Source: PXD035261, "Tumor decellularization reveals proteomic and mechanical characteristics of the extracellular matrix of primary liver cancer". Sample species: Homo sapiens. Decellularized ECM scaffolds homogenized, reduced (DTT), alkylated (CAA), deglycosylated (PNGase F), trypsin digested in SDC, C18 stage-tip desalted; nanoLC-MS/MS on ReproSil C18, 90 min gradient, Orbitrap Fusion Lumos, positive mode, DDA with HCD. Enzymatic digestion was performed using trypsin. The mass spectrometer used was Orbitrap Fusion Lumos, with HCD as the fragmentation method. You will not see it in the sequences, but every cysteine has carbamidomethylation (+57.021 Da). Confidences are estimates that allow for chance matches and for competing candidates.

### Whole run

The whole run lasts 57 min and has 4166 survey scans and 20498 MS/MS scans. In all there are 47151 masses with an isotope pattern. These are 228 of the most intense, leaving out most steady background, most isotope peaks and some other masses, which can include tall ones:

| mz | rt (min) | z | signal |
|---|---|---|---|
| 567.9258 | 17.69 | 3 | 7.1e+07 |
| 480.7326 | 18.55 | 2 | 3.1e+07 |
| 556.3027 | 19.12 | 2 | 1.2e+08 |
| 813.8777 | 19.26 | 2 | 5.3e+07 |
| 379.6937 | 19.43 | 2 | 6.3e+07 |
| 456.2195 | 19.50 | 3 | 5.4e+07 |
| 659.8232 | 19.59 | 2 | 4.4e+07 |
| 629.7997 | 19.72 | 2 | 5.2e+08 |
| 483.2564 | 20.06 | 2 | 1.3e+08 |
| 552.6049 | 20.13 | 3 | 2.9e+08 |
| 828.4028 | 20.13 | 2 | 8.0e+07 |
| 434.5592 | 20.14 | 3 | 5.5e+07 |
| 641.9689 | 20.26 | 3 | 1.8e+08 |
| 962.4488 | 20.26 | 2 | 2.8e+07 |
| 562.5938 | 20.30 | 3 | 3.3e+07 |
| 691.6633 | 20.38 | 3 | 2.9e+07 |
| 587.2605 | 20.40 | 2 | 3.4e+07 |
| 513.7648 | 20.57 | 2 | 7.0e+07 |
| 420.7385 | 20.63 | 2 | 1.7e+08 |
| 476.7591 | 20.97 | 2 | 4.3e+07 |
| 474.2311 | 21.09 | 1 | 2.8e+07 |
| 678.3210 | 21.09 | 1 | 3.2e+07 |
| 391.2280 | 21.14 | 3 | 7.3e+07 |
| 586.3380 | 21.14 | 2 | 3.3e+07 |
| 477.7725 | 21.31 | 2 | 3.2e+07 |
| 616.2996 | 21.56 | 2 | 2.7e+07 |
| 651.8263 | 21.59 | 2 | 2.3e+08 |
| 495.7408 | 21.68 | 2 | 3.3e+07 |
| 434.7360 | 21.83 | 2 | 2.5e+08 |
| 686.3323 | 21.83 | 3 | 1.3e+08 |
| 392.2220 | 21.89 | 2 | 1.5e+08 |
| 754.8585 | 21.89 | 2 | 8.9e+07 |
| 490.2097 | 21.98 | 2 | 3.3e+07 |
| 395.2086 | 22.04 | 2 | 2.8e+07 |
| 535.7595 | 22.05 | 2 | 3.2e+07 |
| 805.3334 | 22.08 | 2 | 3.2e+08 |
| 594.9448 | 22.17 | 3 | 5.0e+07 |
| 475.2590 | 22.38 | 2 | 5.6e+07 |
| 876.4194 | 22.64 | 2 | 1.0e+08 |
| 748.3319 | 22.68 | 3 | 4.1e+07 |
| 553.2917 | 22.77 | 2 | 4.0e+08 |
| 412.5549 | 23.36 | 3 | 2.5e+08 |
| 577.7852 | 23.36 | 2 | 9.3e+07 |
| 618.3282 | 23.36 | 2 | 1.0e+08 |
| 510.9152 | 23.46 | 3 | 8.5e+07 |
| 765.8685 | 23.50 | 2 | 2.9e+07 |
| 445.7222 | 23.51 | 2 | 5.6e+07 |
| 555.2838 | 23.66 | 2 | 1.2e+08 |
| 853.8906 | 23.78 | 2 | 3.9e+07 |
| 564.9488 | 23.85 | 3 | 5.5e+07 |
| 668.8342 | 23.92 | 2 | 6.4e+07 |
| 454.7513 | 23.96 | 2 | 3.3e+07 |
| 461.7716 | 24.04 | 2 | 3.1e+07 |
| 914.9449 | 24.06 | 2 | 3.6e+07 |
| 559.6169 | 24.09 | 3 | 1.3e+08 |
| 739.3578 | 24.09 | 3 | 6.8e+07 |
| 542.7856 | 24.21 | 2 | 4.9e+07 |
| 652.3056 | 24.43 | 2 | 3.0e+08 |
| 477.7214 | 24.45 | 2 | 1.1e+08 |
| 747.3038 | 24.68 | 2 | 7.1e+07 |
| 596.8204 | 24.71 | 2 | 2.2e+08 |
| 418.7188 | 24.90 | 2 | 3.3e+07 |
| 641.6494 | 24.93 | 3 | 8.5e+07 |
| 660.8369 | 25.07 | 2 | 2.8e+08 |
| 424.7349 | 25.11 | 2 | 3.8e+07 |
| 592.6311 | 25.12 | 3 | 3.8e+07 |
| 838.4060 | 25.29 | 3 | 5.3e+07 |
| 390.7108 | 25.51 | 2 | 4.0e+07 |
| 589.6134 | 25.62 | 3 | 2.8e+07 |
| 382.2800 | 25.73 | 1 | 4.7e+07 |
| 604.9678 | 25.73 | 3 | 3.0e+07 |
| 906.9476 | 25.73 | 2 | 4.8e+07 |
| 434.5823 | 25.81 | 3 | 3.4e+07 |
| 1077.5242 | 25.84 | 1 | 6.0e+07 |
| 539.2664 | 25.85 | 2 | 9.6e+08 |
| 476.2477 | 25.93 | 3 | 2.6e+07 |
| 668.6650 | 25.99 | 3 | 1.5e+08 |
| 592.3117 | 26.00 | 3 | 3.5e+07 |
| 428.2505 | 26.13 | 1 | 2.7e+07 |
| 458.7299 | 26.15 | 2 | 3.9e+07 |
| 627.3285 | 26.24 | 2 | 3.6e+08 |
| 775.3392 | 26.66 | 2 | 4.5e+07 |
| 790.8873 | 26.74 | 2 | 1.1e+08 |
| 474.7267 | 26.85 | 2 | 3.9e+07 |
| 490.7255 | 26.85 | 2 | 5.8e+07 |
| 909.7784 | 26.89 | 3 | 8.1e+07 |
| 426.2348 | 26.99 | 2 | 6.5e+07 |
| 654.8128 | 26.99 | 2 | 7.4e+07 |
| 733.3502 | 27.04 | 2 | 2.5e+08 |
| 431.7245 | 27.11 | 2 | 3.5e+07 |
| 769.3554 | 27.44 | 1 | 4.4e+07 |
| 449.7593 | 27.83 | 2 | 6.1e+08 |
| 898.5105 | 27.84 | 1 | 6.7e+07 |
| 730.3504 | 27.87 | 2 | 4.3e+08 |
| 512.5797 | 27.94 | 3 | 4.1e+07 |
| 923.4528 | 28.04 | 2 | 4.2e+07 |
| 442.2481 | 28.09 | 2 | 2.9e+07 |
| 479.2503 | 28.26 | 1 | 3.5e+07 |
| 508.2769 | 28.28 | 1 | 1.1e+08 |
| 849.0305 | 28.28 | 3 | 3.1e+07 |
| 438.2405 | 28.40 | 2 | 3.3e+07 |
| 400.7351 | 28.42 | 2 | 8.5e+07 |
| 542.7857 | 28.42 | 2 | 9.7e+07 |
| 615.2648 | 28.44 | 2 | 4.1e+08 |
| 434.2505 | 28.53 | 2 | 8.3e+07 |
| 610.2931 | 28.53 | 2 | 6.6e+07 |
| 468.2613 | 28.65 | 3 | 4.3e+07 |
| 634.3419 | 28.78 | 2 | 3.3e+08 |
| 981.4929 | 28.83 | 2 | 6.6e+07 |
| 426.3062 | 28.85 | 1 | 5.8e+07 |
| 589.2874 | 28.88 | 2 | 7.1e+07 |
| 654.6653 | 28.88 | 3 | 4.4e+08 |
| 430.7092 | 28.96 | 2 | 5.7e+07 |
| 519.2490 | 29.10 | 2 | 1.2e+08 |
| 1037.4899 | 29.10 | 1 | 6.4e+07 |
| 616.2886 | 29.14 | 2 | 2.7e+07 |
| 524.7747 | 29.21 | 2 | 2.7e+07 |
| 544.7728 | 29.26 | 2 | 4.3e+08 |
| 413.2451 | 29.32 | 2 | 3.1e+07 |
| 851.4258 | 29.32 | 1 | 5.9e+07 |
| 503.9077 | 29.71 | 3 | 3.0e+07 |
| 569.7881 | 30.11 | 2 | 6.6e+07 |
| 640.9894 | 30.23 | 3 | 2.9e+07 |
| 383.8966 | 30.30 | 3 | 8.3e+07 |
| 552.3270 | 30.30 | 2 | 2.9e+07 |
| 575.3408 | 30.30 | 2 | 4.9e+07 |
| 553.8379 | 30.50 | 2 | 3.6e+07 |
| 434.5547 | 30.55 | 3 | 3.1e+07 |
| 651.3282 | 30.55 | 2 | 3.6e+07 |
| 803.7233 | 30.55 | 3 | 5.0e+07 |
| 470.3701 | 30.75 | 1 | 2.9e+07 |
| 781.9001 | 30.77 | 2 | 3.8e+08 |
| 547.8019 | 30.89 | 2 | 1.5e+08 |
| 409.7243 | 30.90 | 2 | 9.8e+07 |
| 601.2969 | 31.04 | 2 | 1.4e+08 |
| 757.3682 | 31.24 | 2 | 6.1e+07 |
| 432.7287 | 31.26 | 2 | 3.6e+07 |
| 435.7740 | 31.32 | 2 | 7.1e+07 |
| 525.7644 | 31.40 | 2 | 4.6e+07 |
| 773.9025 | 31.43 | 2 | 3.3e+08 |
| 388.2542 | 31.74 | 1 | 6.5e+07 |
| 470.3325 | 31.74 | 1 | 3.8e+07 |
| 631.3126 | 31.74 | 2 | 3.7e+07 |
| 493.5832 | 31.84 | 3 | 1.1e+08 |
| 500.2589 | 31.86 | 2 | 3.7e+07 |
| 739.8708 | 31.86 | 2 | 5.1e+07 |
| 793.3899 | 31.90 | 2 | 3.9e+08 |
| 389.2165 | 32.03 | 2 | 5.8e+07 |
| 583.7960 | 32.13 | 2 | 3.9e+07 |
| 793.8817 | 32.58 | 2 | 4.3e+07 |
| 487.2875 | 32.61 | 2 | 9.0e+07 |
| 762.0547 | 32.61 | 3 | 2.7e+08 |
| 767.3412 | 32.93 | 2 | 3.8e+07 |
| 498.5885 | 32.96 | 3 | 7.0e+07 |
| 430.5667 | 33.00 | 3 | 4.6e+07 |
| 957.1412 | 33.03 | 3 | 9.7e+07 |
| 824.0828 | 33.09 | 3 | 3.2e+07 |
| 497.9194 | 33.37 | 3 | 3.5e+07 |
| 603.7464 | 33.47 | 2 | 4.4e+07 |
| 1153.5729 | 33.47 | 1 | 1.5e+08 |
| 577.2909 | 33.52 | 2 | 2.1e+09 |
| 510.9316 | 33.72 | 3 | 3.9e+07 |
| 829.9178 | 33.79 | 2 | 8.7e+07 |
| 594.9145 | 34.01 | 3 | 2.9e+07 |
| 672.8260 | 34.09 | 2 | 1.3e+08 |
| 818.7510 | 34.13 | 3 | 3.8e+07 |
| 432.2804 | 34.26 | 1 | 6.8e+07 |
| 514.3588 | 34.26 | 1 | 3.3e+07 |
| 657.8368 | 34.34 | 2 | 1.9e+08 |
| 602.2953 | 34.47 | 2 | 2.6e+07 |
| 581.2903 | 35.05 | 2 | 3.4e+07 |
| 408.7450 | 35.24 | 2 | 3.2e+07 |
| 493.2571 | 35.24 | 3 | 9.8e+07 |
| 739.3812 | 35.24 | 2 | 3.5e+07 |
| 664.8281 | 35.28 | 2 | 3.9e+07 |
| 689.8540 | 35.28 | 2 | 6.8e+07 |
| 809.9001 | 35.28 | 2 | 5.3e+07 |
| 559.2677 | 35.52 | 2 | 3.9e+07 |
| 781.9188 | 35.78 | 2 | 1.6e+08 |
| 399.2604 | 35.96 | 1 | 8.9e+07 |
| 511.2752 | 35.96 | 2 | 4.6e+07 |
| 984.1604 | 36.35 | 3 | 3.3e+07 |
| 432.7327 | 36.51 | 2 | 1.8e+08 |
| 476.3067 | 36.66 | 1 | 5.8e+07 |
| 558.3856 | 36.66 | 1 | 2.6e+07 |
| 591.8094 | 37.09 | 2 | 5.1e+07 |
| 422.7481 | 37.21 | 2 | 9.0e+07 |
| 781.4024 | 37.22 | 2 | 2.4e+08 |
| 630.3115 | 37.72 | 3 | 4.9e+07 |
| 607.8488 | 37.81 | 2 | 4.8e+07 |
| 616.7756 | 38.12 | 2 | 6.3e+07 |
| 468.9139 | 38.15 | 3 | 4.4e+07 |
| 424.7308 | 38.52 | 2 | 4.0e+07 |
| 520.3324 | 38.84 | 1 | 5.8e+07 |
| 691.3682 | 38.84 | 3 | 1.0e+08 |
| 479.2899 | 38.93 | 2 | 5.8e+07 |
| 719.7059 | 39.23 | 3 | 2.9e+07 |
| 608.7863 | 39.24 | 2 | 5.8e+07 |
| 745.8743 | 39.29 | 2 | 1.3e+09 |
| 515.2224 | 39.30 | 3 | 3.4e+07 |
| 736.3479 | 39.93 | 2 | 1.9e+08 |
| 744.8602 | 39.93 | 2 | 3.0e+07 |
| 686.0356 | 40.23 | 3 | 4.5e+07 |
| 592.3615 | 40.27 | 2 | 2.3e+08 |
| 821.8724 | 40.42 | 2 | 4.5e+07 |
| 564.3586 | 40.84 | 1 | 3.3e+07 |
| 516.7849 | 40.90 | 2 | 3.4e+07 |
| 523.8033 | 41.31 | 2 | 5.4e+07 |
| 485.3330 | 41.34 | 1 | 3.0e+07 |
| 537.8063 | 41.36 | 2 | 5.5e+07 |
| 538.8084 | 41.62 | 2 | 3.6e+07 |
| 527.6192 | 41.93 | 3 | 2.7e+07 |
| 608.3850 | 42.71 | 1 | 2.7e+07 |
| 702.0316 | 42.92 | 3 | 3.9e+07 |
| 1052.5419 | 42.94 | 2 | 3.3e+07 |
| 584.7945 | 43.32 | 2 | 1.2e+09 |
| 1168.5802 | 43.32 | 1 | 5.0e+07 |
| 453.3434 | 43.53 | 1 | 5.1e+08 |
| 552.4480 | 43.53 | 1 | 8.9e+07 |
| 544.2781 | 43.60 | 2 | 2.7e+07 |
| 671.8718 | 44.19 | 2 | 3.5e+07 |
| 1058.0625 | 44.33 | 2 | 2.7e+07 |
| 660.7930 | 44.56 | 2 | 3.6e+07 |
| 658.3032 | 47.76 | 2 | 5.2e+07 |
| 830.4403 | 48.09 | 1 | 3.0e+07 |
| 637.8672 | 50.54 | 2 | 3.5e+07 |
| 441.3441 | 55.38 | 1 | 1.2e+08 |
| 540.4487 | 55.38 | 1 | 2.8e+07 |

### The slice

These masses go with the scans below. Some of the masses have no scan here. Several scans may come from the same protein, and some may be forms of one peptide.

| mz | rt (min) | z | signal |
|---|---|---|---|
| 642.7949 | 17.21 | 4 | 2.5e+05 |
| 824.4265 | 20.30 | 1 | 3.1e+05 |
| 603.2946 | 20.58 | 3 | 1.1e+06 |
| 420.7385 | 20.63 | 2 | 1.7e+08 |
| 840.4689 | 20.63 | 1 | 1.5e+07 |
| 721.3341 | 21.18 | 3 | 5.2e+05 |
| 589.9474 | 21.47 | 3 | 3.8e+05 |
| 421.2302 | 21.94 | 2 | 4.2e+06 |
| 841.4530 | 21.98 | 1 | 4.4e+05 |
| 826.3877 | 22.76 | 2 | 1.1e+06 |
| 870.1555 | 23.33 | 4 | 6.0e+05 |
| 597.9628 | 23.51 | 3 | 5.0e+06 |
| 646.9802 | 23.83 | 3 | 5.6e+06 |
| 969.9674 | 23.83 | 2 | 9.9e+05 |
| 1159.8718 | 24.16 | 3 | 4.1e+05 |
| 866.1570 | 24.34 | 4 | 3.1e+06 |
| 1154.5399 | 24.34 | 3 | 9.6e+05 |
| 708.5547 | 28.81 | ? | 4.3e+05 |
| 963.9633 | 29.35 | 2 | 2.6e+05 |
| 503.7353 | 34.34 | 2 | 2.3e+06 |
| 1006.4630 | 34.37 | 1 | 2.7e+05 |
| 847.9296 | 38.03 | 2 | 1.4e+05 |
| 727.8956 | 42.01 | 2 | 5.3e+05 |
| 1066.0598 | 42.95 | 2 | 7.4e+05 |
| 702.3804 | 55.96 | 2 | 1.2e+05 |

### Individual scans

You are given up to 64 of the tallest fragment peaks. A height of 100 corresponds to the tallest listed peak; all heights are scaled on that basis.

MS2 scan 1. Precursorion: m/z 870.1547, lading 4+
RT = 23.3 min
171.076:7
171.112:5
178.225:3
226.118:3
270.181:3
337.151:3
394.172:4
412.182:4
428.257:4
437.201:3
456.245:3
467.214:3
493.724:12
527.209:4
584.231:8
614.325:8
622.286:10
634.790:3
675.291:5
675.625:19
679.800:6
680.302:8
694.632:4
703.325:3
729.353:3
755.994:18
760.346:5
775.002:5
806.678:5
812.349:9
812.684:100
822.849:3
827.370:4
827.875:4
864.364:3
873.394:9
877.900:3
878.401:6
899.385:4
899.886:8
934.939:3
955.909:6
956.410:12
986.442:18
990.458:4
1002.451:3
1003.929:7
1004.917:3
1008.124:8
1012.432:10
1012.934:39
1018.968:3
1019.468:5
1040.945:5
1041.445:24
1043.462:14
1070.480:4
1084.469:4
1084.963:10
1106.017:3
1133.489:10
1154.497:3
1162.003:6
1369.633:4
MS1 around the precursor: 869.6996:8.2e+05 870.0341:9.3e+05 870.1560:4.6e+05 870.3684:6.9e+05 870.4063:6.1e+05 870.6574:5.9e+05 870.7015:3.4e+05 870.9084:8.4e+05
Peptide: GLVGEP[Oxidation]GPAGSKGESGNKGEP[Oxidation]GSAGPQGP[Oxidation]P[Oxidation]GPSGEEGK
Estimated probability: 30%
Not ruled out: -
From: Collagen alpha-2(I) chain (COL1A2, P08123), if the peptide is right
Matched peaks: 171.112 -> b2 | 270.181 -> b3 | 437.201 -> y9++ | 456.245 -> b5 | 493.724 -> y10++ | 634.790 -> y13++ | 703.325 -> y7 | 760.346 -> y8 | 827.370 -> y18++ | 827.875 -> y18++ iso1 | 873.394 -> y9 | 986.442 -> y10 | 1008.124 -> y33+++ | 1043.462 -> y11 | 1154.497 -> y12-NH3

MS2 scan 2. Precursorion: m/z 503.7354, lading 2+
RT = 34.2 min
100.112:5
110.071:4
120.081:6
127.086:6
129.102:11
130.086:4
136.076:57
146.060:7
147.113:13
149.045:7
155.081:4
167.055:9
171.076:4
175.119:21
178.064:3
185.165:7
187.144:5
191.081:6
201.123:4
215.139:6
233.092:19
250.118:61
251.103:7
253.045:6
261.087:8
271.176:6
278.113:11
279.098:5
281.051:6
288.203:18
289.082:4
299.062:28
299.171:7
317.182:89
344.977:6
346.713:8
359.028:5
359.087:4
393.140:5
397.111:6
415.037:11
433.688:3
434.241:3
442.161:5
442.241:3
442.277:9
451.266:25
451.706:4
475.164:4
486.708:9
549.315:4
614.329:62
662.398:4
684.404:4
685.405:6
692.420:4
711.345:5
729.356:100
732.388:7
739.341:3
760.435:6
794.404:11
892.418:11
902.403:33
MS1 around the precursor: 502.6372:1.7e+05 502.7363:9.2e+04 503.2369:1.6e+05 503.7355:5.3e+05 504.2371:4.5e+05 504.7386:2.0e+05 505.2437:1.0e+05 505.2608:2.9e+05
Peptide: NYDYYIR
Estimated probability: 99%
Not ruled out: -
From: Dermatopontin (DPT, Q07507)
Matched peaks: 136.076 -> Y immonium | 175.119 -> y1 | 250.118 -> a2 | 251.103 -> int. YD-CO | 261.087 -> b2-NH3 | 271.176 -> y2-NH3 | 278.113 -> b2 | 279.098 -> int. YD | 288.203 -> y2 | 393.140 -> b3 | 434.241 -> y3-NH3 | 442.161 -> int. YDY | 451.266 -> y3 | 614.329 -> y4 | 711.345 -> y5-H2O | 729.356 -> y5 | 892.418 -> y6

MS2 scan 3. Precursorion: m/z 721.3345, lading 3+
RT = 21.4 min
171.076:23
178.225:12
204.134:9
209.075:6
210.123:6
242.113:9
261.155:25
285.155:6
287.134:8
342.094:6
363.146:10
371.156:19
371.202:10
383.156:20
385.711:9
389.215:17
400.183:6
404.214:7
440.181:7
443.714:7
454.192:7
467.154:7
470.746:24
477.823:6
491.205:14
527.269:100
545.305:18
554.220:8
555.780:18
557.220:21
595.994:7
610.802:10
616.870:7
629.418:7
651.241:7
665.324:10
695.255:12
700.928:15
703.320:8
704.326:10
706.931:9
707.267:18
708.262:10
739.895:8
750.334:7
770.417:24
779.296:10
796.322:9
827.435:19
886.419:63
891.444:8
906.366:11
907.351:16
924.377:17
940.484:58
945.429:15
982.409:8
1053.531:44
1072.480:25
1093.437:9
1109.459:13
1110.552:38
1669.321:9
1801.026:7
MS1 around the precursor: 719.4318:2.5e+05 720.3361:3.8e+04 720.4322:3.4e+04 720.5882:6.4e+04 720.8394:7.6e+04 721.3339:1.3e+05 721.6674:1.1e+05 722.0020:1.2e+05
Peptide: GAP[Oxidation]GPDGNNGAQGP[Oxidation]P[Oxidation]GPQGVQGGK
Estimated probability: 70%
Not ruled out: -
From: Collagen alpha-2(I) chain (COL1A2, P08123), if the peptide is right
Matched peaks: 171.076 -> int. P[Oxidation]G | 204.134 -> y2 | 242.113 -> b3 | 261.155 -> y3 | 285.155 -> int. QGV | 371.202 -> y4-H2O | 383.156 -> int. P[Oxidation]GPD | 385.711 -> y8++ | 389.215 -> y4 | 440.181 -> int. P[Oxidation]GPDG | 470.746 -> y10++ | 527.269 -> y11++ | 545.305 -> y6 | 554.220 -> int. P[Oxidation]GPDGN | 555.780 -> y12++ | 770.417 -> y8 | 779.296 -> b9-NH3 | 796.322 -> b9 | 827.435 -> y9 | 906.366 -> b11-H2O | 907.351 -> b11-NH3 | 924.377 -> b11 | 940.484 -> y10 | 1053.531 -> y11 | 1109.459 -> b13 | 1110.552 -> y12

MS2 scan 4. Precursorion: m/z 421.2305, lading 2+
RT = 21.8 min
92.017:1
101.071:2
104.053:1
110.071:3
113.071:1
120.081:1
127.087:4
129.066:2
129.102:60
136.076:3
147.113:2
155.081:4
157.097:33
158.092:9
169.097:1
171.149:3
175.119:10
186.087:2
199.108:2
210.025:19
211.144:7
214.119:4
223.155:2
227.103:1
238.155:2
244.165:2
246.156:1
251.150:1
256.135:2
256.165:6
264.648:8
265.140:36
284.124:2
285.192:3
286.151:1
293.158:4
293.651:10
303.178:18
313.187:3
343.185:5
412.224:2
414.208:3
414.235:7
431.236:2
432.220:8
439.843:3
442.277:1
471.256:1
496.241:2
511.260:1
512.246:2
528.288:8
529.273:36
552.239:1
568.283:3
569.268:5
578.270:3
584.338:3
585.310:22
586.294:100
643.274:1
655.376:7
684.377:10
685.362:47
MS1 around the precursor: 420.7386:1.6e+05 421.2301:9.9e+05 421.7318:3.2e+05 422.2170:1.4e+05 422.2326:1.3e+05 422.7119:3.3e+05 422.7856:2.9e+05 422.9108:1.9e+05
Peptide: GVVGPQ[Deamidated]GAR
Estimated probability: 98%
Not ruled out: -
From: Collagen alpha-2(I) chain (COL1A2, P08123)
Matched peaks: 101.071 -> int. GA-CO | 127.087 -> int. GP-CO | 129.066 -> int. GA | 129.102 -> a2 | 155.081 -> int. GP | 157.097 -> b2 | 158.092 -> y1-NH3 | 175.119 -> y1 | 199.108 -> int. PQ[Deamidated]-CO | 227.103 -> int. PQ[Deamidated] | 238.155 -> b3-H2O | 246.156 -> y2 | 256.165 -> b3 | 265.140 -> y5++ | 284.124 -> int. GPQ[Deamidated] | 285.192 -> a4 | 286.151 -> y3-NH3 | 293.651 -> y6++ | 303.178 -> y3 | 313.187 -> b4 | 343.185 -> y7++ | 412.224 -> parent-H2O++ | 414.208 -> y4-H2O | 432.220 -> y4 | 512.246 -> y5-NH3 | 529.273 -> y5 | 569.268 -> y6-NH3 | 586.294 -> y6 | 685.362 -> y7

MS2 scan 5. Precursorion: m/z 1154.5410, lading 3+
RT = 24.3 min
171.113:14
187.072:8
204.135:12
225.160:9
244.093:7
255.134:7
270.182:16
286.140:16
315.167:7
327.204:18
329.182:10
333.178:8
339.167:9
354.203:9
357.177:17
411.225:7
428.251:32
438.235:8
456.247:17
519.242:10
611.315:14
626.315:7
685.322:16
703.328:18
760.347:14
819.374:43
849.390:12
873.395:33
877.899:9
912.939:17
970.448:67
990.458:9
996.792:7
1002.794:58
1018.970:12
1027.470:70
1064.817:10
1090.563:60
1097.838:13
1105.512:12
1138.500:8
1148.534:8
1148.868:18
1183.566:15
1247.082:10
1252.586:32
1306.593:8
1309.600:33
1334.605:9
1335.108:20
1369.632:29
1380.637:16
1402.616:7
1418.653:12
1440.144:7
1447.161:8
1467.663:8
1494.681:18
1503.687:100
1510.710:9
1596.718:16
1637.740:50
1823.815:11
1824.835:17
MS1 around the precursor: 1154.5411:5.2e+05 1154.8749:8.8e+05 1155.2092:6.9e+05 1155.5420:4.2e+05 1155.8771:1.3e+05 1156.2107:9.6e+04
Peptide: GLVGEP[Oxidation]GPAGSKGESGNKGEP[Oxidation]GSAGPQGPP[Oxidation]GPSGEEGK
Estimated probability: 75%
Not ruled out: -
From: Collagen alpha-2(I) chain (COL1A2, P08123), if the peptide is right
Matched peaks: 171.113 -> b2 | 187.072 -> int. GE | 204.135 -> y2 | 270.182 -> b3 | 286.140 -> int. VGE | 315.167 -> y3-H2O | 327.204 -> b4 | 333.178 -> y3 | 339.167 -> int. P[Oxidation]GPA | 428.251 -> a5 | 438.235 -> b5-H2O | 456.247 -> b5 | 519.242 -> y5 | 626.315 -> b7 | 685.322 -> y7-H2O | 703.328 -> y7 | 760.347 -> y8 | 819.374 -> y18++ | 873.395 -> y9 | 912.939 -> b20++ | 970.448 -> y10 | 1027.470 -> y11 | 1064.817 -> y35+++ | 1097.838 -> y36+++ | 1105.512 -> b25++ | 1138.500 -> y12-NH3 | 1148.534 -> parent-H2O+++ | 1148.868 -> parent-NH3+++ | 1252.586 -> y13 | 1309.600 -> y14 | 1334.605 -> y29++ | 1335.108 -> y29++ iso1 | 1380.637 -> y15 | 1418.653 -> y31++ | 1447.161 -> y32++ | 1467.663 -> y16 | 1494.681 -> y33-H2O++ | 1503.687 -> y33++ | 1510.710 -> b17 | 1596.718 -> y35++ | 1637.740 -> y18 | 1823.815 -> y20

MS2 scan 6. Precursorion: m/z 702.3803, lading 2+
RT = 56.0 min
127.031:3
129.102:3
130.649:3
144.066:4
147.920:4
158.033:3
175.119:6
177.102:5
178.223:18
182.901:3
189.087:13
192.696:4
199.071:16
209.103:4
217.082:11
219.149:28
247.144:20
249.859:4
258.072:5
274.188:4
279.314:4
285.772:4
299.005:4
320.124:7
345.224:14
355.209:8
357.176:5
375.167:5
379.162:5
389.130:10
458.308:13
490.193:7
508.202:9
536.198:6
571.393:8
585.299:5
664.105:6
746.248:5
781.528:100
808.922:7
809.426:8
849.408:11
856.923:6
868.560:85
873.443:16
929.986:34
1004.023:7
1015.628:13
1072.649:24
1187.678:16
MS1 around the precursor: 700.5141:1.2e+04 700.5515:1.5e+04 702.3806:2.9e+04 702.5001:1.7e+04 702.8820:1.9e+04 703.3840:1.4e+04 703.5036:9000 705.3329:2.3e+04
Peptide: DTDGFSPLLLAVR
Estimated probability: 99%
Not ruled out: -
From: 60 kDa lysophospholipase (ASPG, Q86U10)
Matched peaks: 175.119 -> y1 | 189.087 -> a2 | 199.071 -> b2-H2O | 217.082 -> b2 | 274.188 -> y2 | 320.124 -> int. DGF | 345.224 -> y3 | 389.130 -> b4 | 458.308 -> y4 | 508.202 -> a5 | 536.198 -> b5 | 571.393 -> y5 | 781.528 -> y7 | 868.560 -> y8 | 1015.628 -> y9 | 1072.649 -> y10 | 1187.678 -> y11

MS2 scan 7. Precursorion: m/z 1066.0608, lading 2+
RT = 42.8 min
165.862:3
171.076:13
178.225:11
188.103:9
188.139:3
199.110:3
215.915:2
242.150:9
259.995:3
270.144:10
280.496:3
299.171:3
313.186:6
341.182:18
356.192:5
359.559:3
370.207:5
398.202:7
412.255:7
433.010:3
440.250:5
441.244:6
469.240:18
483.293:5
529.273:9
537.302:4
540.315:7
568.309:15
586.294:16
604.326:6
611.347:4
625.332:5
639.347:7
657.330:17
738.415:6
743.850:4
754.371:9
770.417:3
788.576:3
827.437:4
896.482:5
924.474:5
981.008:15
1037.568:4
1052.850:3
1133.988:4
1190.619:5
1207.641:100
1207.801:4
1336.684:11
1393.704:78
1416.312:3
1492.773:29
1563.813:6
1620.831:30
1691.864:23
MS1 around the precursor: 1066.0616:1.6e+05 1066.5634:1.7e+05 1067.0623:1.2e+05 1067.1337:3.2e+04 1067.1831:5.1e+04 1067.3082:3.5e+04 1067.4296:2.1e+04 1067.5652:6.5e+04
Peptide: GLP[Oxidation]GVAGAVGEP[Oxidation]GPLGIAGP[Oxidation]P[Oxidation]GAR
Estimated probability: 75%
Not ruled out: -
From: Collagen alpha-2(I) chain (COL1A2, P08123), if the peptide is right
Matched peaks: 171.076 -> int. P[Oxidation]G | 242.150 -> int. GIA | 270.144 -> int. P[Oxidation]GV | 299.171 -> int. VAGA | 313.186 -> a4 | 341.182 -> b4 | 398.202 -> int. P[Oxidation]GVAG | 412.255 -> a5 | 440.250 -> b5 | 469.240 -> int. P[Oxidation]GVAGA | 529.273 -> y5 | 540.315 -> a7 | 568.309 -> b7 | 586.294 -> y6 | 604.326 -> y13++ | 611.347 -> a8 | 639.347 -> b8 | 657.330 -> y7 | 738.415 -> b9 | 770.417 -> y8 | 827.437 -> y9 | 896.482 -> a11 | 924.474 -> b11 | 981.008 -> y22++ | 1037.568 -> y11 | 1190.619 -> y13-NH3 | 1207.641 -> y13 | 1336.684 -> y14 | 1393.704 -> y15 | 1492.773 -> y16 | 1563.813 -> y17 | 1620.831 -> y18 | 1691.864 -> y19

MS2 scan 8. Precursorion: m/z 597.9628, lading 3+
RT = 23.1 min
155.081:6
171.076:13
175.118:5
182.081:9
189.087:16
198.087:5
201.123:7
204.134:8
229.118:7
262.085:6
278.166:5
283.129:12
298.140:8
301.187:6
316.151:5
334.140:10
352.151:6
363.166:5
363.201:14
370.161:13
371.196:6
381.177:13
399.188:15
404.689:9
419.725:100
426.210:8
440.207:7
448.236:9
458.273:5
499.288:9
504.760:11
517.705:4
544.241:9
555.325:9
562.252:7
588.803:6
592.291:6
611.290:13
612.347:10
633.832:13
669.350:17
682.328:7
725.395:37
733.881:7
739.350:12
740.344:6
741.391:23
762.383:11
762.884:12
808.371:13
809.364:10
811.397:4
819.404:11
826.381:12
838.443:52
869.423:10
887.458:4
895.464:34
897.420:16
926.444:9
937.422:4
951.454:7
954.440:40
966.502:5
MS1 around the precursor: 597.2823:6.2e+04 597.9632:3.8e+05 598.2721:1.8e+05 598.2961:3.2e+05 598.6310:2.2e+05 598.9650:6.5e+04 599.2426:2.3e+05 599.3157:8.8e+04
Peptide: RGPNGEAGSAGP[Oxidation]P[Oxidation]GPP[Oxidation]GLR
Estimated probability: 75%
Not ruled out: -
From: Collagen alpha-2(I) chain (COL1A2, P08123), if the peptide is right
Matched peaks: 155.081 -> int. GP | 171.076 -> int. GP[Oxidation] | 175.118 -> y1 | 278.166 -> y5++ | 363.201 -> y7++ | 381.177 -> int. P[Oxidation]P[Oxidation]GP | 404.689 -> b9-H2O++ | 419.725 -> y8++ | 440.207 -> b10-H2O++ | 448.236 -> y9++ | 458.273 -> y4 | 555.325 -> y5 | 592.291 -> parent-NH3+++ | 611.290 -> b6 | 612.347 -> y6 | 682.328 -> b7 | 725.395 -> y7 | 739.350 -> b8 | 808.371 -> b9-H2O | 826.381 -> b9 | 838.443 -> y8 | 869.423 -> a10 | 895.464 -> y9 | 897.420 -> b10 | 926.444 -> a11 | 937.422 -> b11-NH3 | 954.440 -> b11 | 966.502 -> y10

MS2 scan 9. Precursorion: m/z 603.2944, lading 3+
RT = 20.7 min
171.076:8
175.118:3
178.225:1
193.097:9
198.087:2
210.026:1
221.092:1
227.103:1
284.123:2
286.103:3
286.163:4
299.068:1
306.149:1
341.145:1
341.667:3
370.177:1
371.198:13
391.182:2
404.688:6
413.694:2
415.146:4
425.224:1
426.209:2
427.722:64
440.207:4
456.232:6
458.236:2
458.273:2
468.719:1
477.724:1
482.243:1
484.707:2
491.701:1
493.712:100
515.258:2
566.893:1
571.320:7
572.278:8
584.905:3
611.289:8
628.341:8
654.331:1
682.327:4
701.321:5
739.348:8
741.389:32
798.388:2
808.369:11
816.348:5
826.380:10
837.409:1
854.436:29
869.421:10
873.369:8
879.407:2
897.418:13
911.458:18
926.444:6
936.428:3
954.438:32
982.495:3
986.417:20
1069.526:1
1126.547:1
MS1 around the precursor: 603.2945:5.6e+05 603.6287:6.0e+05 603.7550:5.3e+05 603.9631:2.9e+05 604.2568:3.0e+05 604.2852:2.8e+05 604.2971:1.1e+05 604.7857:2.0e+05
Peptide: RGPNGEAGSAGP[Oxidation]P[Oxidation]GP[Oxidation]P[Oxidation]GLR
Estimated probability: 75%
Not ruled out: -
From: Collagen alpha-2(I) chain (COL1A2, P08123), if the peptide is right
Matched peaks: 171.076 -> int. GP[Oxidation] | 175.118 -> y1 | 227.103 -> int. P[Oxidation]P[Oxidation] | 284.123 -> int. GP[Oxidation]P[Oxidation] | 286.163 -> y5++ | 306.149 -> b6++ | 341.145 -> int. GP[Oxidation]P[Oxidation]G | 341.667 -> b7++ | 370.177 -> b8++ | 371.198 -> y7++ | 404.688 -> b9-H2O++ | 413.694 -> b9++ | 425.224 -> b4 | 427.722 -> y8++ | 440.207 -> b10-H2O++ | 456.232 -> y9++ | 458.273 -> y4 | 468.719 -> b11-H2O++ | 477.724 -> b11++ | 482.243 -> b5 | 571.320 -> y5 | 611.289 -> b6 | 628.341 -> y6 | 654.331 -> a7 | 682.327 -> b7 | 739.348 -> b8 | 741.389 -> y7 | 798.388 -> a9 | 808.369 -> b9-H2O | 826.380 -> b9 | 837.409 -> y8-NH3 | 854.436 -> y8 | 869.421 -> a10 | 879.407 -> b10-H2O | 897.418 -> b10 | 911.458 -> y9 | 926.444 -> a11 | 936.428 -> b11-H2O | 954.438 -> b11 | 982.495 -> y10 | 1069.526 -> y11 | 1126.547 -> y12

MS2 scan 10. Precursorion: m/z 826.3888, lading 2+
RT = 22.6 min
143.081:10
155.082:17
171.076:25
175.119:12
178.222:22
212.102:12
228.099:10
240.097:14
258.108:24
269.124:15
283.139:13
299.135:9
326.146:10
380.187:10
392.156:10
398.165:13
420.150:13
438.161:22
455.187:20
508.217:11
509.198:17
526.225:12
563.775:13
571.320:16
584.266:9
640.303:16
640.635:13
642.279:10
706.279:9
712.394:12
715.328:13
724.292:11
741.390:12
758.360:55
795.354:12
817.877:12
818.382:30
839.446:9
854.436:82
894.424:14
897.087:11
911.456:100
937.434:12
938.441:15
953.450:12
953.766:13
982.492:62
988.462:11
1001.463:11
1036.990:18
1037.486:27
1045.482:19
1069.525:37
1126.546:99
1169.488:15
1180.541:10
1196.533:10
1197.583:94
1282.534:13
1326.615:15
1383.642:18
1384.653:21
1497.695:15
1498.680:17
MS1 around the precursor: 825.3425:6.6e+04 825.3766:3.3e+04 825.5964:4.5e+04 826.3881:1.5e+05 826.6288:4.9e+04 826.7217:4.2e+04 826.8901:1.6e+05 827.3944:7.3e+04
Peptide: GPNGEAGSAGP[Oxidation]P[Oxidation]GP[Oxidation]P[Oxidation]GLR
Estimated probability: 75%
Not ruled out: -
From: Collagen alpha-2(I) chain (COL1A2, P08123), if the peptide is right
Matched peaks: 143.081 -> int. GP[Oxidation]-CO | 155.082 -> b2 | 171.076 -> int. GP[Oxidation] | 175.119 -> y1 | 212.102 -> int. PN | 240.097 -> int. GEA-H2O | 258.108 -> int. GEA | 269.124 -> b3 | 326.146 -> b4 | 398.165 -> int. PNGE | 438.161 -> b5-NH3 | 455.187 -> b5 | 508.217 -> b6-H2O | 509.198 -> b6-NH3 | 526.225 -> b6 | 563.775 -> y12++ | 571.320 -> y5 | 724.292 -> b9-NH3 | 741.390 -> y7 | 817.877 -> parent-NH3++ | 854.436 -> y8 | 894.424 -> y9-NH3 | 911.456 -> y9 | 982.492 -> y10 | 1069.525 -> y11 | 1126.546 -> y12 | 1197.583 -> y13 | 1326.615 -> y14 | 1383.642 -> y15 | 1384.653 -> y15 iso1 | 1497.695 -> y16

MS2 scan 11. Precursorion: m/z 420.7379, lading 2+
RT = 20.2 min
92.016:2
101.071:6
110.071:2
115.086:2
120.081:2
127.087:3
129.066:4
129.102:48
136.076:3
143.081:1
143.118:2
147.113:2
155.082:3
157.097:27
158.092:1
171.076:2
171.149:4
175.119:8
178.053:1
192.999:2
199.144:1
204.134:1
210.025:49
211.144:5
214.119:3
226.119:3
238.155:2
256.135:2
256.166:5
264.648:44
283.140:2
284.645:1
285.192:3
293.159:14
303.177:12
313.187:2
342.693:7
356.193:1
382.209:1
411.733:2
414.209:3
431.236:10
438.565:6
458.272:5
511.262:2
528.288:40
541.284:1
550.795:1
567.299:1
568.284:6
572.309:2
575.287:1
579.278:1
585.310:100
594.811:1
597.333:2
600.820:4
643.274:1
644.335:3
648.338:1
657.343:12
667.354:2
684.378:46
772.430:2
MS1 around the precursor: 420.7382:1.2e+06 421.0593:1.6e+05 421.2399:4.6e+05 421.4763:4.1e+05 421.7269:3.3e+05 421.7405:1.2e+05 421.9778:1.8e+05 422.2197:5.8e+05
Against scan 4, this peptide measures about 0.99 Da lighter. Recurring here: scan 4's b2, b3, b4, y1 and y3. Shifted by that mass, divided by the ion's charge: scan 4's y4 to 431.236, y5 to 528.288, y5++ to 264.648, y6 to 585.310, y6++ to 293.159.
Peptide: GVVGPQGAR
Estimated probability: 99%
Not ruled out: -
From: Collagen alpha-2(I) chain (COL1A2, P08123)
Matched peaks: 101.071 -> Q immonium | 127.087 -> int. GP-CO | 129.066 -> int. GA | 129.102 -> a2 | 155.082 -> int. GP | 157.097 -> b2 | 158.092 -> y1-NH3 | 171.149 -> int. VV-CO | 175.119 -> y1 | 199.144 -> int. VV | 226.119 -> int. PQ | 238.155 -> b3-H2O | 256.135 -> y5-NH3++ | 256.166 -> b3 | 264.648 -> y5++ | 283.140 -> int. GPQ | 284.645 -> y6-NH3++ | 285.192 -> a4 | 293.159 -> y6++ | 303.177 -> y3 | 313.187 -> b4 | 342.693 -> y7++ | 382.209 -> int. VGPQ | 411.733 -> parent-H2O++ | 414.209 -> y4-NH3 | 431.236 -> y4 | 511.262 -> y5-NH3 | 528.288 -> y5 | 568.284 -> y6-NH3 | 585.310 -> y6 | 667.354 -> y7-NH3 | 684.378 -> y7

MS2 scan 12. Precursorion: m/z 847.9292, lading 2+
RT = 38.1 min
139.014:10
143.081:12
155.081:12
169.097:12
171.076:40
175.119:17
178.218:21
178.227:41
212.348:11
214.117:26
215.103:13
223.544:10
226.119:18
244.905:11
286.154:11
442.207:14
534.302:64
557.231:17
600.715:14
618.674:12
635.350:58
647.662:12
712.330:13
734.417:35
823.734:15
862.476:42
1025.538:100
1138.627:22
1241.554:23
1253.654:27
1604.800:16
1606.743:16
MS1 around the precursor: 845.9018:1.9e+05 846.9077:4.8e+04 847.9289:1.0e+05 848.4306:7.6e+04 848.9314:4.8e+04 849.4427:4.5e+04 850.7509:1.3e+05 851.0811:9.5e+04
Peptide: VNNNDIYQVTPVYR
Estimated probability: 99%
Not ruled out: -
From: Tubulointerstitial nephritis antigen-like (TINAGL1, Q9GZM7)
Matched peaks: 175.119 -> y1 | 214.117 -> b2 | 442.207 -> b4 | 534.302 -> y4 | 557.231 -> b5 | 635.350 -> y5 | 734.417 -> y6 | 862.476 -> y7 | 1025.538 -> y8 | 1138.627 -> y9 | 1253.654 -> y10

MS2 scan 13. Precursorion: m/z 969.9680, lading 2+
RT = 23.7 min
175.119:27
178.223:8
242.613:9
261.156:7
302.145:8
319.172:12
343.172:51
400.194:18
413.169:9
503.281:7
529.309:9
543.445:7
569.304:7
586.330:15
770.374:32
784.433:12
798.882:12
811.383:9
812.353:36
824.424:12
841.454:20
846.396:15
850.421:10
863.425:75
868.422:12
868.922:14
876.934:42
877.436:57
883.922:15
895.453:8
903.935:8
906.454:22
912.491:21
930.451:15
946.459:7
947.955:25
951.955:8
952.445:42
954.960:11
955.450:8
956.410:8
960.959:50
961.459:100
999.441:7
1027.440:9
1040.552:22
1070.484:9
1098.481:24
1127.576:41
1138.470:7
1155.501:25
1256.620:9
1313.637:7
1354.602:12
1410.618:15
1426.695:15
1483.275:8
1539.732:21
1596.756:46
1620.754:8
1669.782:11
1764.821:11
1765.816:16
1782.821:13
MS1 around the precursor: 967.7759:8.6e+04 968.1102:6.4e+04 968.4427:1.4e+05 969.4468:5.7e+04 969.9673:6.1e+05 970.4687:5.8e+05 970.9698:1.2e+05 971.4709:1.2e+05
Peptide: GERGP[Oxidation]P[Oxidation]GESGAAGPTGPIGSR
Estimated probability: 90%
Not ruled out: -
From: Collagen alpha-2(I) chain (COL1A2, P08123)
Matched peaks: 175.119 -> y1 | 302.145 -> y3-NH3 | 319.172 -> y3 | 343.172 -> b3 | 400.194 -> b4 | 413.169 -> int. P[Oxidation]P[Oxidation]GE | 529.309 -> y5 | 569.304 -> y6-NH3 | 586.330 -> y6 | 770.374 -> y17++ | 784.433 -> y8 | 798.882 -> y18++ | 812.353 -> b8 | 824.424 -> y9-NH3 | 841.454 -> y9 | 868.422 -> y19-NH3++ | 868.922 -> y19-NH3++ iso1 | 876.934 -> y19++ | 877.436 -> y19++ iso1 | 895.453 -> y10-NH3 | 912.491 -> y10 | 956.410 -> b10 | 960.959 -> parent-H2O++ | 961.459 -> parent-NH3++ | 999.441 -> a11 | 1027.440 -> b11 | 1040.552 -> y12 | 1070.484 -> a12 | 1098.481 -> b12 | 1127.576 -> y13 | 1138.470 -> b13-NH3 | 1155.501 -> b13 | 1256.620 -> y14 | 1313.637 -> y15 | 1410.618 -> b16 | 1426.695 -> y16 | 1539.732 -> y17 | 1596.756 -> y18 | 1620.754 -> b18 | 1764.821 -> b20 | 1765.816 -> b20 iso1

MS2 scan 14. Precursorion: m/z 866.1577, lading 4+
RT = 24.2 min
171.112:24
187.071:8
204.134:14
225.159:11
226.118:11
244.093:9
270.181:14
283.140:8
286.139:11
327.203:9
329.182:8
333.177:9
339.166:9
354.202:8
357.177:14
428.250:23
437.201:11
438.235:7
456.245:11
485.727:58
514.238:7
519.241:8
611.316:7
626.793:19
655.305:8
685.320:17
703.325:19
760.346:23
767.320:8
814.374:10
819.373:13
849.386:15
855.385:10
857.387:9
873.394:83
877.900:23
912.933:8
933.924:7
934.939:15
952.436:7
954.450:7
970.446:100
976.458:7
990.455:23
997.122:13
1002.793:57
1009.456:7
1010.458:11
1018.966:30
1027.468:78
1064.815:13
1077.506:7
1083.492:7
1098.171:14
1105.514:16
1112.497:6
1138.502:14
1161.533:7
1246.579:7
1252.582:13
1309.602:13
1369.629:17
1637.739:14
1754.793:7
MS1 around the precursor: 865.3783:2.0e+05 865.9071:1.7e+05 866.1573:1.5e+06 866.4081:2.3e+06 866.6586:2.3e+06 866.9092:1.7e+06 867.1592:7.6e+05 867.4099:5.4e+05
Peptide: GLVGEP[Oxidation]GPAGSKGESGNKGEP[Oxidation]GSAGPQGPP[Oxidation]GPSGEEGK
Estimated probability: 35%
Not ruled out: -
From: Collagen alpha-2(I) chain (COL1A2, P08123), if the peptide is right
Matched peaks: 171.112 -> b2 | 187.071 -> int. GE | 204.134 -> y2 | 226.118 -> int. PQ | 270.181 -> b3 | 283.140 -> int. GPQ | 286.139 -> int. VGE | 327.203 -> b4 | 333.177 -> y3 | 339.166 -> int. P[Oxidation]GPA | 428.250 -> a5 | 437.201 -> y9++ | 438.235 -> b5-H2O | 456.245 -> b5 | 485.727 -> y10++ | 514.238 -> y11++ | 519.241 -> y5 | 626.793 -> y13++ | 655.305 -> y14++ | 685.320 -> y7-H2O | 703.325 -> y7 | 760.346 -> y8 | 819.373 -> y18++ | 855.385 -> y9-H2O | 873.394 -> y9 | 912.933 -> b20++ | 952.436 -> y10-H2O | 970.446 -> y10 | 976.458 -> y21++ | 1002.793 -> y33+++ | 1009.456 -> y11-H2O | 1027.468 -> y11 | 1064.815 -> y35+++ | 1105.514 -> b25++ | 1138.502 -> y12-NH3 | 1246.579 -> b28++ | 1252.582 -> y13 | 1309.602 -> y14 | 1637.739 -> y18

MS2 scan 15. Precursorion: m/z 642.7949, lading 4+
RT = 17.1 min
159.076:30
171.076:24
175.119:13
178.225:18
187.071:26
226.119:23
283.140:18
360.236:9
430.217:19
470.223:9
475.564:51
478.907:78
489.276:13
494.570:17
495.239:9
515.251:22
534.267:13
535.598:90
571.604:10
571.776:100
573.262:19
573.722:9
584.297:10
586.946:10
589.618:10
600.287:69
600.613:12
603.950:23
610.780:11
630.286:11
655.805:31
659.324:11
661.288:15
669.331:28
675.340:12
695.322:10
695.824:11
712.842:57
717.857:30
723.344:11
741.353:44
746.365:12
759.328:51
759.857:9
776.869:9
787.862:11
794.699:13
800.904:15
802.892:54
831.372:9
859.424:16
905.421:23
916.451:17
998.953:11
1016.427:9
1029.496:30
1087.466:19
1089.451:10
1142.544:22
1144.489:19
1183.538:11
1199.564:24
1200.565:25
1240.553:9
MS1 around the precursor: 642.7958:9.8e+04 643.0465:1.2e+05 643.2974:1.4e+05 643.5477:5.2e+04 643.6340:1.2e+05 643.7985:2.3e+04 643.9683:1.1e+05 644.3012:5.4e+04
Peptide: GESGNKGEP[Oxidation]GSAGPQGP[Oxidation]P[Oxidation]GPSGEEGKR
Estimated probability: 70%
Not ruled out: -
From: Collagen alpha-2(I) chain (COL1A2, P08123), if the peptide is right
Matched peaks: 159.076 -> a2 | 171.076 -> int. P[Oxidation]G | 175.119 -> y1 | 187.071 -> b2 | 226.119 -> int. PQ | 283.140 -> int. GPQ | 360.236 -> y3 | 430.217 -> y8++ | 475.564 -> y14+++ | 489.276 -> y4 | 494.570 -> y15+++ | 515.251 -> y10++ | 571.776 -> y11++ | 573.262 -> b6 | 600.287 -> y12++ | 603.950 -> y19+++ | 630.286 -> b7 | 655.805 -> y13-NH3++ | 675.340 -> y6 | 712.842 -> y14++ | 741.353 -> y15++ | 759.328 -> b8 | 776.869 -> y16++ | 794.699 -> y25+++ | 859.424 -> y8 | 905.421 -> y19++ | 916.451 -> y9 | 1016.427 -> b11 | 1029.496 -> y10 | 1087.466 -> b12 | 1142.544 -> y11 | 1144.489 -> b13 | 1199.564 -> y12 | 1200.565 -> y12 iso1

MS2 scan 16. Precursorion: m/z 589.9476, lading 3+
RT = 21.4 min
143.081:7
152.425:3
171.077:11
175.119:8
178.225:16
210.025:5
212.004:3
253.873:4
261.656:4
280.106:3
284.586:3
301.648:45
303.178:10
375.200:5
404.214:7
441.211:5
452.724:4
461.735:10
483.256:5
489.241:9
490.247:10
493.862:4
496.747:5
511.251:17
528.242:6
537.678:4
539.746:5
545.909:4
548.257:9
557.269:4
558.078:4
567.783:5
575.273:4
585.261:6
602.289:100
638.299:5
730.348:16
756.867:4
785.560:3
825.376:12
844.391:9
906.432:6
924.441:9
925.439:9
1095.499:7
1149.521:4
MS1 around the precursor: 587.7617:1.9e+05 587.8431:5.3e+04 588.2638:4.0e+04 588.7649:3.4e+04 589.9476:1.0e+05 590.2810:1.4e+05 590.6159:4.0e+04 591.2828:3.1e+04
Peptide: GP[Oxidation]P[Oxidation]GAVGSP[Oxidation]GVNGAP[Oxidation]GEAGR
Estimated probability: 70%
Not ruled out: -
From: Collagen alpha-2(I) chain (COL1A2, P08123), if the peptide is right
Matched peaks: 143.081 -> a2 | 171.077 -> b2 | 175.119 -> y1 | 301.648 -> y6++ | 303.178 -> y3 | 441.211 -> int. P[Oxidation]GVNG | 483.256 -> a6 | 489.241 -> y5 | 511.251 -> b6 | 548.257 -> y12-H2O++ | 557.269 -> y12++ | 585.261 -> y6-NH3 | 602.289 -> y6 | 730.348 -> y8 | 825.376 -> b10 | 844.391 -> y9 | 906.432 -> b11-H2O | 924.441 -> b11 | 925.439 -> b11 iso1 | 1095.499 -> b13 | 1149.521 -> b14-NH3

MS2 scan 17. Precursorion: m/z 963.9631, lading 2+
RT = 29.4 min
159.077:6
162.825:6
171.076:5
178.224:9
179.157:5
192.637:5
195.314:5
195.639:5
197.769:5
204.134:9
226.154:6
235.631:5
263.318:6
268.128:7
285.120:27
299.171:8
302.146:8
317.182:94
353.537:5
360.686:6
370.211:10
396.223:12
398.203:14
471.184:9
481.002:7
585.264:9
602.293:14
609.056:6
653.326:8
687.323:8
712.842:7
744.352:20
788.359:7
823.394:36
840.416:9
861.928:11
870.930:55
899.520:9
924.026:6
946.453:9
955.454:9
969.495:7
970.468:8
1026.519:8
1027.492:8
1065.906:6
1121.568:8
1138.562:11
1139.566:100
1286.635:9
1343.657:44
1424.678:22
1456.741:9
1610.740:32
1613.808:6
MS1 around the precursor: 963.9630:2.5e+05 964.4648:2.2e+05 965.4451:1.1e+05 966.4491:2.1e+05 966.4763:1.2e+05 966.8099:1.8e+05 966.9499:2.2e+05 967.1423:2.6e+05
Peptide: GEP[Oxidation]GNIGFP[Oxidation]GPKGPTGDP[Oxidation]GK
Estimated probability: 70%
Not ruled out: -
From: Collagen alpha-2(I) chain (COL1A2, P08123), if the peptide is right
Matched peaks: 159.077 -> a2 | 171.076 -> int. P[Oxidation]G | 204.134 -> y2 | 226.154 -> int. PK | 268.128 -> int. P[Oxidation]GP | 285.120 -> int. P[Oxidation]GN | 299.171 -> y3-H2O | 317.182 -> y3 | 396.223 -> int. P[Oxidation]GPK | 398.203 -> int. P[Oxidation]GNI | 471.184 -> b5 | 602.293 -> int. P[Oxidation]GNIGF | 687.323 -> y7 | 744.352 -> y8 | 788.359 -> b8 | 861.928 -> y18-H2O++ | 870.930 -> y18++ | 955.454 -> parent-NH3++ | 969.495 -> y10 | 1026.519 -> y11 | 1139.566 -> y12 | 1286.635 -> y13 | 1343.657 -> y14 | 1456.741 -> y15 | 1610.740 -> b17

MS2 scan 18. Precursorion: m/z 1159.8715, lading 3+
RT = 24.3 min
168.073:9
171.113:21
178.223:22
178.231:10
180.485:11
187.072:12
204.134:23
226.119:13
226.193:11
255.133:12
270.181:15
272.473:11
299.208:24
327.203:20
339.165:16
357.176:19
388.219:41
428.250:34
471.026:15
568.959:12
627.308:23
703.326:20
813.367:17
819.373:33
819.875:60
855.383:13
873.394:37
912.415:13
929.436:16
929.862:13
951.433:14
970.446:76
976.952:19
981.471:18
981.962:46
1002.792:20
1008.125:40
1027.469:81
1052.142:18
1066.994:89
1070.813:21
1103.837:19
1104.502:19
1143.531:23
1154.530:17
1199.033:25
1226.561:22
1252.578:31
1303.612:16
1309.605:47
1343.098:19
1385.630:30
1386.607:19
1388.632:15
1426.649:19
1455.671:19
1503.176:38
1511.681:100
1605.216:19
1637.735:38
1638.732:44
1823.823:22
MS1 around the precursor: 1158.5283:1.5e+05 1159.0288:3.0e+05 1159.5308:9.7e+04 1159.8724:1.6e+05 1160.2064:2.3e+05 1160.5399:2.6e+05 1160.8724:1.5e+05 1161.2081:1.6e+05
Peptide: GLVGEP[Oxidation]GP[Oxidation]AGSKGESGNKGEP[Oxidation]GSAGPQGPP[Oxidation]GPSGEEGK
Estimated probability: 35%
Not ruled out: -
From: Collagen alpha-2(I) chain (COL1A2, P08123), if the peptide is right
Matched peaks: 171.113 -> b2 | 187.072 -> int. GE | 204.134 -> y2 | 226.119 -> int. PQ | 270.181 -> b3 | 299.208 -> a4 | 327.203 -> b4 | 703.326 -> y7 | 819.373 -> y18++ | 819.875 -> y18++ iso1 | 855.383 -> y9-H2O | 873.394 -> y9 | 970.446 -> y10 | 1027.469 -> y11 | 1104.502 -> b25-H2O++ | 1252.578 -> y13 | 1309.605 -> y14 | 1426.649 -> y31++ | 1503.176 -> y33-NH3++ | 1511.681 -> y33++ | 1637.735 -> y18 | 1638.732 -> y18 iso1

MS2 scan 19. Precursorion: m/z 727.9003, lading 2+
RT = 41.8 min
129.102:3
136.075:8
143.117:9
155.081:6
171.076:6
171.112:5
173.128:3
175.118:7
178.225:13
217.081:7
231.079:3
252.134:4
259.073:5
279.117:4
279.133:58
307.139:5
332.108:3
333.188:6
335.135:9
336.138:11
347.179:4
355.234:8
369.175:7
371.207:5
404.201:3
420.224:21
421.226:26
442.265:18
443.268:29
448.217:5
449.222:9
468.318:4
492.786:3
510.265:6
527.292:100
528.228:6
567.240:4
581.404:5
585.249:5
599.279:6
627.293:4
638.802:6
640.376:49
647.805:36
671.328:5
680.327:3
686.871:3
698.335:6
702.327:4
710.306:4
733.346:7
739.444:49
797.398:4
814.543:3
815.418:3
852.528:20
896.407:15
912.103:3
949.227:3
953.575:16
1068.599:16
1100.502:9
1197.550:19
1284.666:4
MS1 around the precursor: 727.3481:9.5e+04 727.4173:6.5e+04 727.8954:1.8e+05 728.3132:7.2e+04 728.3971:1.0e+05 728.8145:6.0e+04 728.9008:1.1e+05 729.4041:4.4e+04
Peptide: GLSEDTLVLPPASR
Estimated probability: 90%
Not ruled out: -
From: 60 kDa lysophospholipase (ASPG, Q86U10)
Matched peaks: 143.117 -> a2 | 171.112 -> b2 | 175.118 -> y1 | 217.081 -> int. SE | 332.108 -> int. SED | 333.188 -> y3 | 369.175 -> b4-H2O | 510.265 -> y5-NH3 | 527.292 -> y5 | 585.249 -> b6-H2O | 640.376 -> y6 | 698.335 -> b7-H2O | 739.444 -> y7 | 797.398 -> b8-H2O | 815.418 -> b8 | 852.528 -> y8 | 953.575 -> y9 | 1068.599 -> y10 | 1284.666 -> y12

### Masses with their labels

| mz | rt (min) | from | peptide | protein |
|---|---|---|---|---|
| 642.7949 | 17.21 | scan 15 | GESGNKGEP[Oxidation]GSAGPQGP[Oxidation]P[Oxidation]GPSGEEGKR (uncertain) | COL1A2, if the peptide is right |
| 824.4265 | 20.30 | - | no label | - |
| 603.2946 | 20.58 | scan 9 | RGPNGEAGSAGP[Oxidation]P[Oxidation]GP[Oxidation]P[Oxidation]GLR (uncertain) | COL1A2, if the peptide is right |
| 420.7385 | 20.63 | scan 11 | GVVGPQGAR | COL1A2 |
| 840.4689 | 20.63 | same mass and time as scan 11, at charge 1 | GVVGPQGAR | COL1A2 |
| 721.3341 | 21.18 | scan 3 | GAP[Oxidation]GPDGNNGAQGP[Oxidation]P[Oxidation]GPQGVQGGK (uncertain) | COL1A2, if the peptide is right |
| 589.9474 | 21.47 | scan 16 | GP[Oxidation]P[Oxidation]GAVGSP[Oxidation]GVNGAP[Oxidation]GEAGR (uncertain) | COL1A2, if the peptide is right |
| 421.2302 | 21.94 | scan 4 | GVVGPQ[Deamidated]GAR | COL1A2 |
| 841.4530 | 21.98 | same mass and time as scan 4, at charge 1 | GVVGPQ[Deamidated]GAR | COL1A2 |
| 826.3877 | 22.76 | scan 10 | GPNGEAGSAGP[Oxidation]P[Oxidation]GP[Oxidation]P[Oxidation]GLR (uncertain) | COL1A2, if the peptide is right |
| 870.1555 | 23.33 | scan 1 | GLVGEP[Oxidation]GPAGSKGESGNKGEP[Oxidation]GSAGPQGP[Oxidation]P[Oxidation]GPSGEEGK (only a guess) | COL1A2, if the peptide is right |
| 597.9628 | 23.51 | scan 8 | RGPNGEAGSAGP[Oxidation]P[Oxidation]GPP[Oxidation]GLR (uncertain) | COL1A2, if the peptide is right |
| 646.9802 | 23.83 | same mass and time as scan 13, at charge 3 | GERGP[Oxidation]P[Oxidation]GESGAAGPTGPIGSR | COL1A2 |
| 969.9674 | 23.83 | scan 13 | GERGP[Oxidation]P[Oxidation]GESGAAGPTGPIGSR | COL1A2 |
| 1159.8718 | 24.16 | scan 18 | GLVGEP[Oxidation]GP[Oxidation]AGSKGESGNKGEP[Oxidation]GSAGPQGPP[Oxidation]GPSGEEGK (only a guess) | COL1A2, if the peptide is right |
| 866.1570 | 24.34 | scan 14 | GLVGEP[Oxidation]GPAGSKGESGNKGEP[Oxidation]GSAGPQGPP[Oxidation]GPSGEEGK (only a guess) | COL1A2, if the peptide is right |
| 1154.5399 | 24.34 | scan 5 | GLVGEP[Oxidation]GPAGSKGESGNKGEP[Oxidation]GSAGPQGPP[Oxidation]GPSGEEGK (uncertain) | COL1A2, if the peptide is right |
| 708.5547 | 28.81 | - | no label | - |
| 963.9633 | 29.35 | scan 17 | GEP[Oxidation]GNIGFP[Oxidation]GPKGPTGDP[Oxidation]GK (uncertain) | COL1A2, if the peptide is right |
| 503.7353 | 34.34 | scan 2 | NYDYYIR | DPT |
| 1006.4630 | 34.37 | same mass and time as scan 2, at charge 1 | NYDYYIR | DPT |
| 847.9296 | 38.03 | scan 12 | VNNNDIYQVTPVYR | TINAGL1 |
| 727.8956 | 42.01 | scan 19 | GLSEDTLVLPPASR | ASPG |
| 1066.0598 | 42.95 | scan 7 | GLP[Oxidation]GVAGAVGEP[Oxidation]GPLGIAGP[Oxidation]P[Oxidation]GAR (uncertain) | COL1A2, if the peptide is right |
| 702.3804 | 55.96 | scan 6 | DTDGFSPLLLAVR | ASPG |

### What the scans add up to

- Scans 4, 11 and 13: 2 peptides of Collagen alpha-2(I) chain (COL1A2, P08123). These scans cover residues 157-165 and 589-609 of its 1366 residues. Scans 1, 3, 5, 7, 8, 9, 10, 14, 15, 16, 17 and 18 may belong here too.
- Scans 6 and 19: 2 peptides of 60 kDa lysophospholipase (ASPG, Q86U10). These scans cover residues 55-68 and 464-476 of its 573 residues.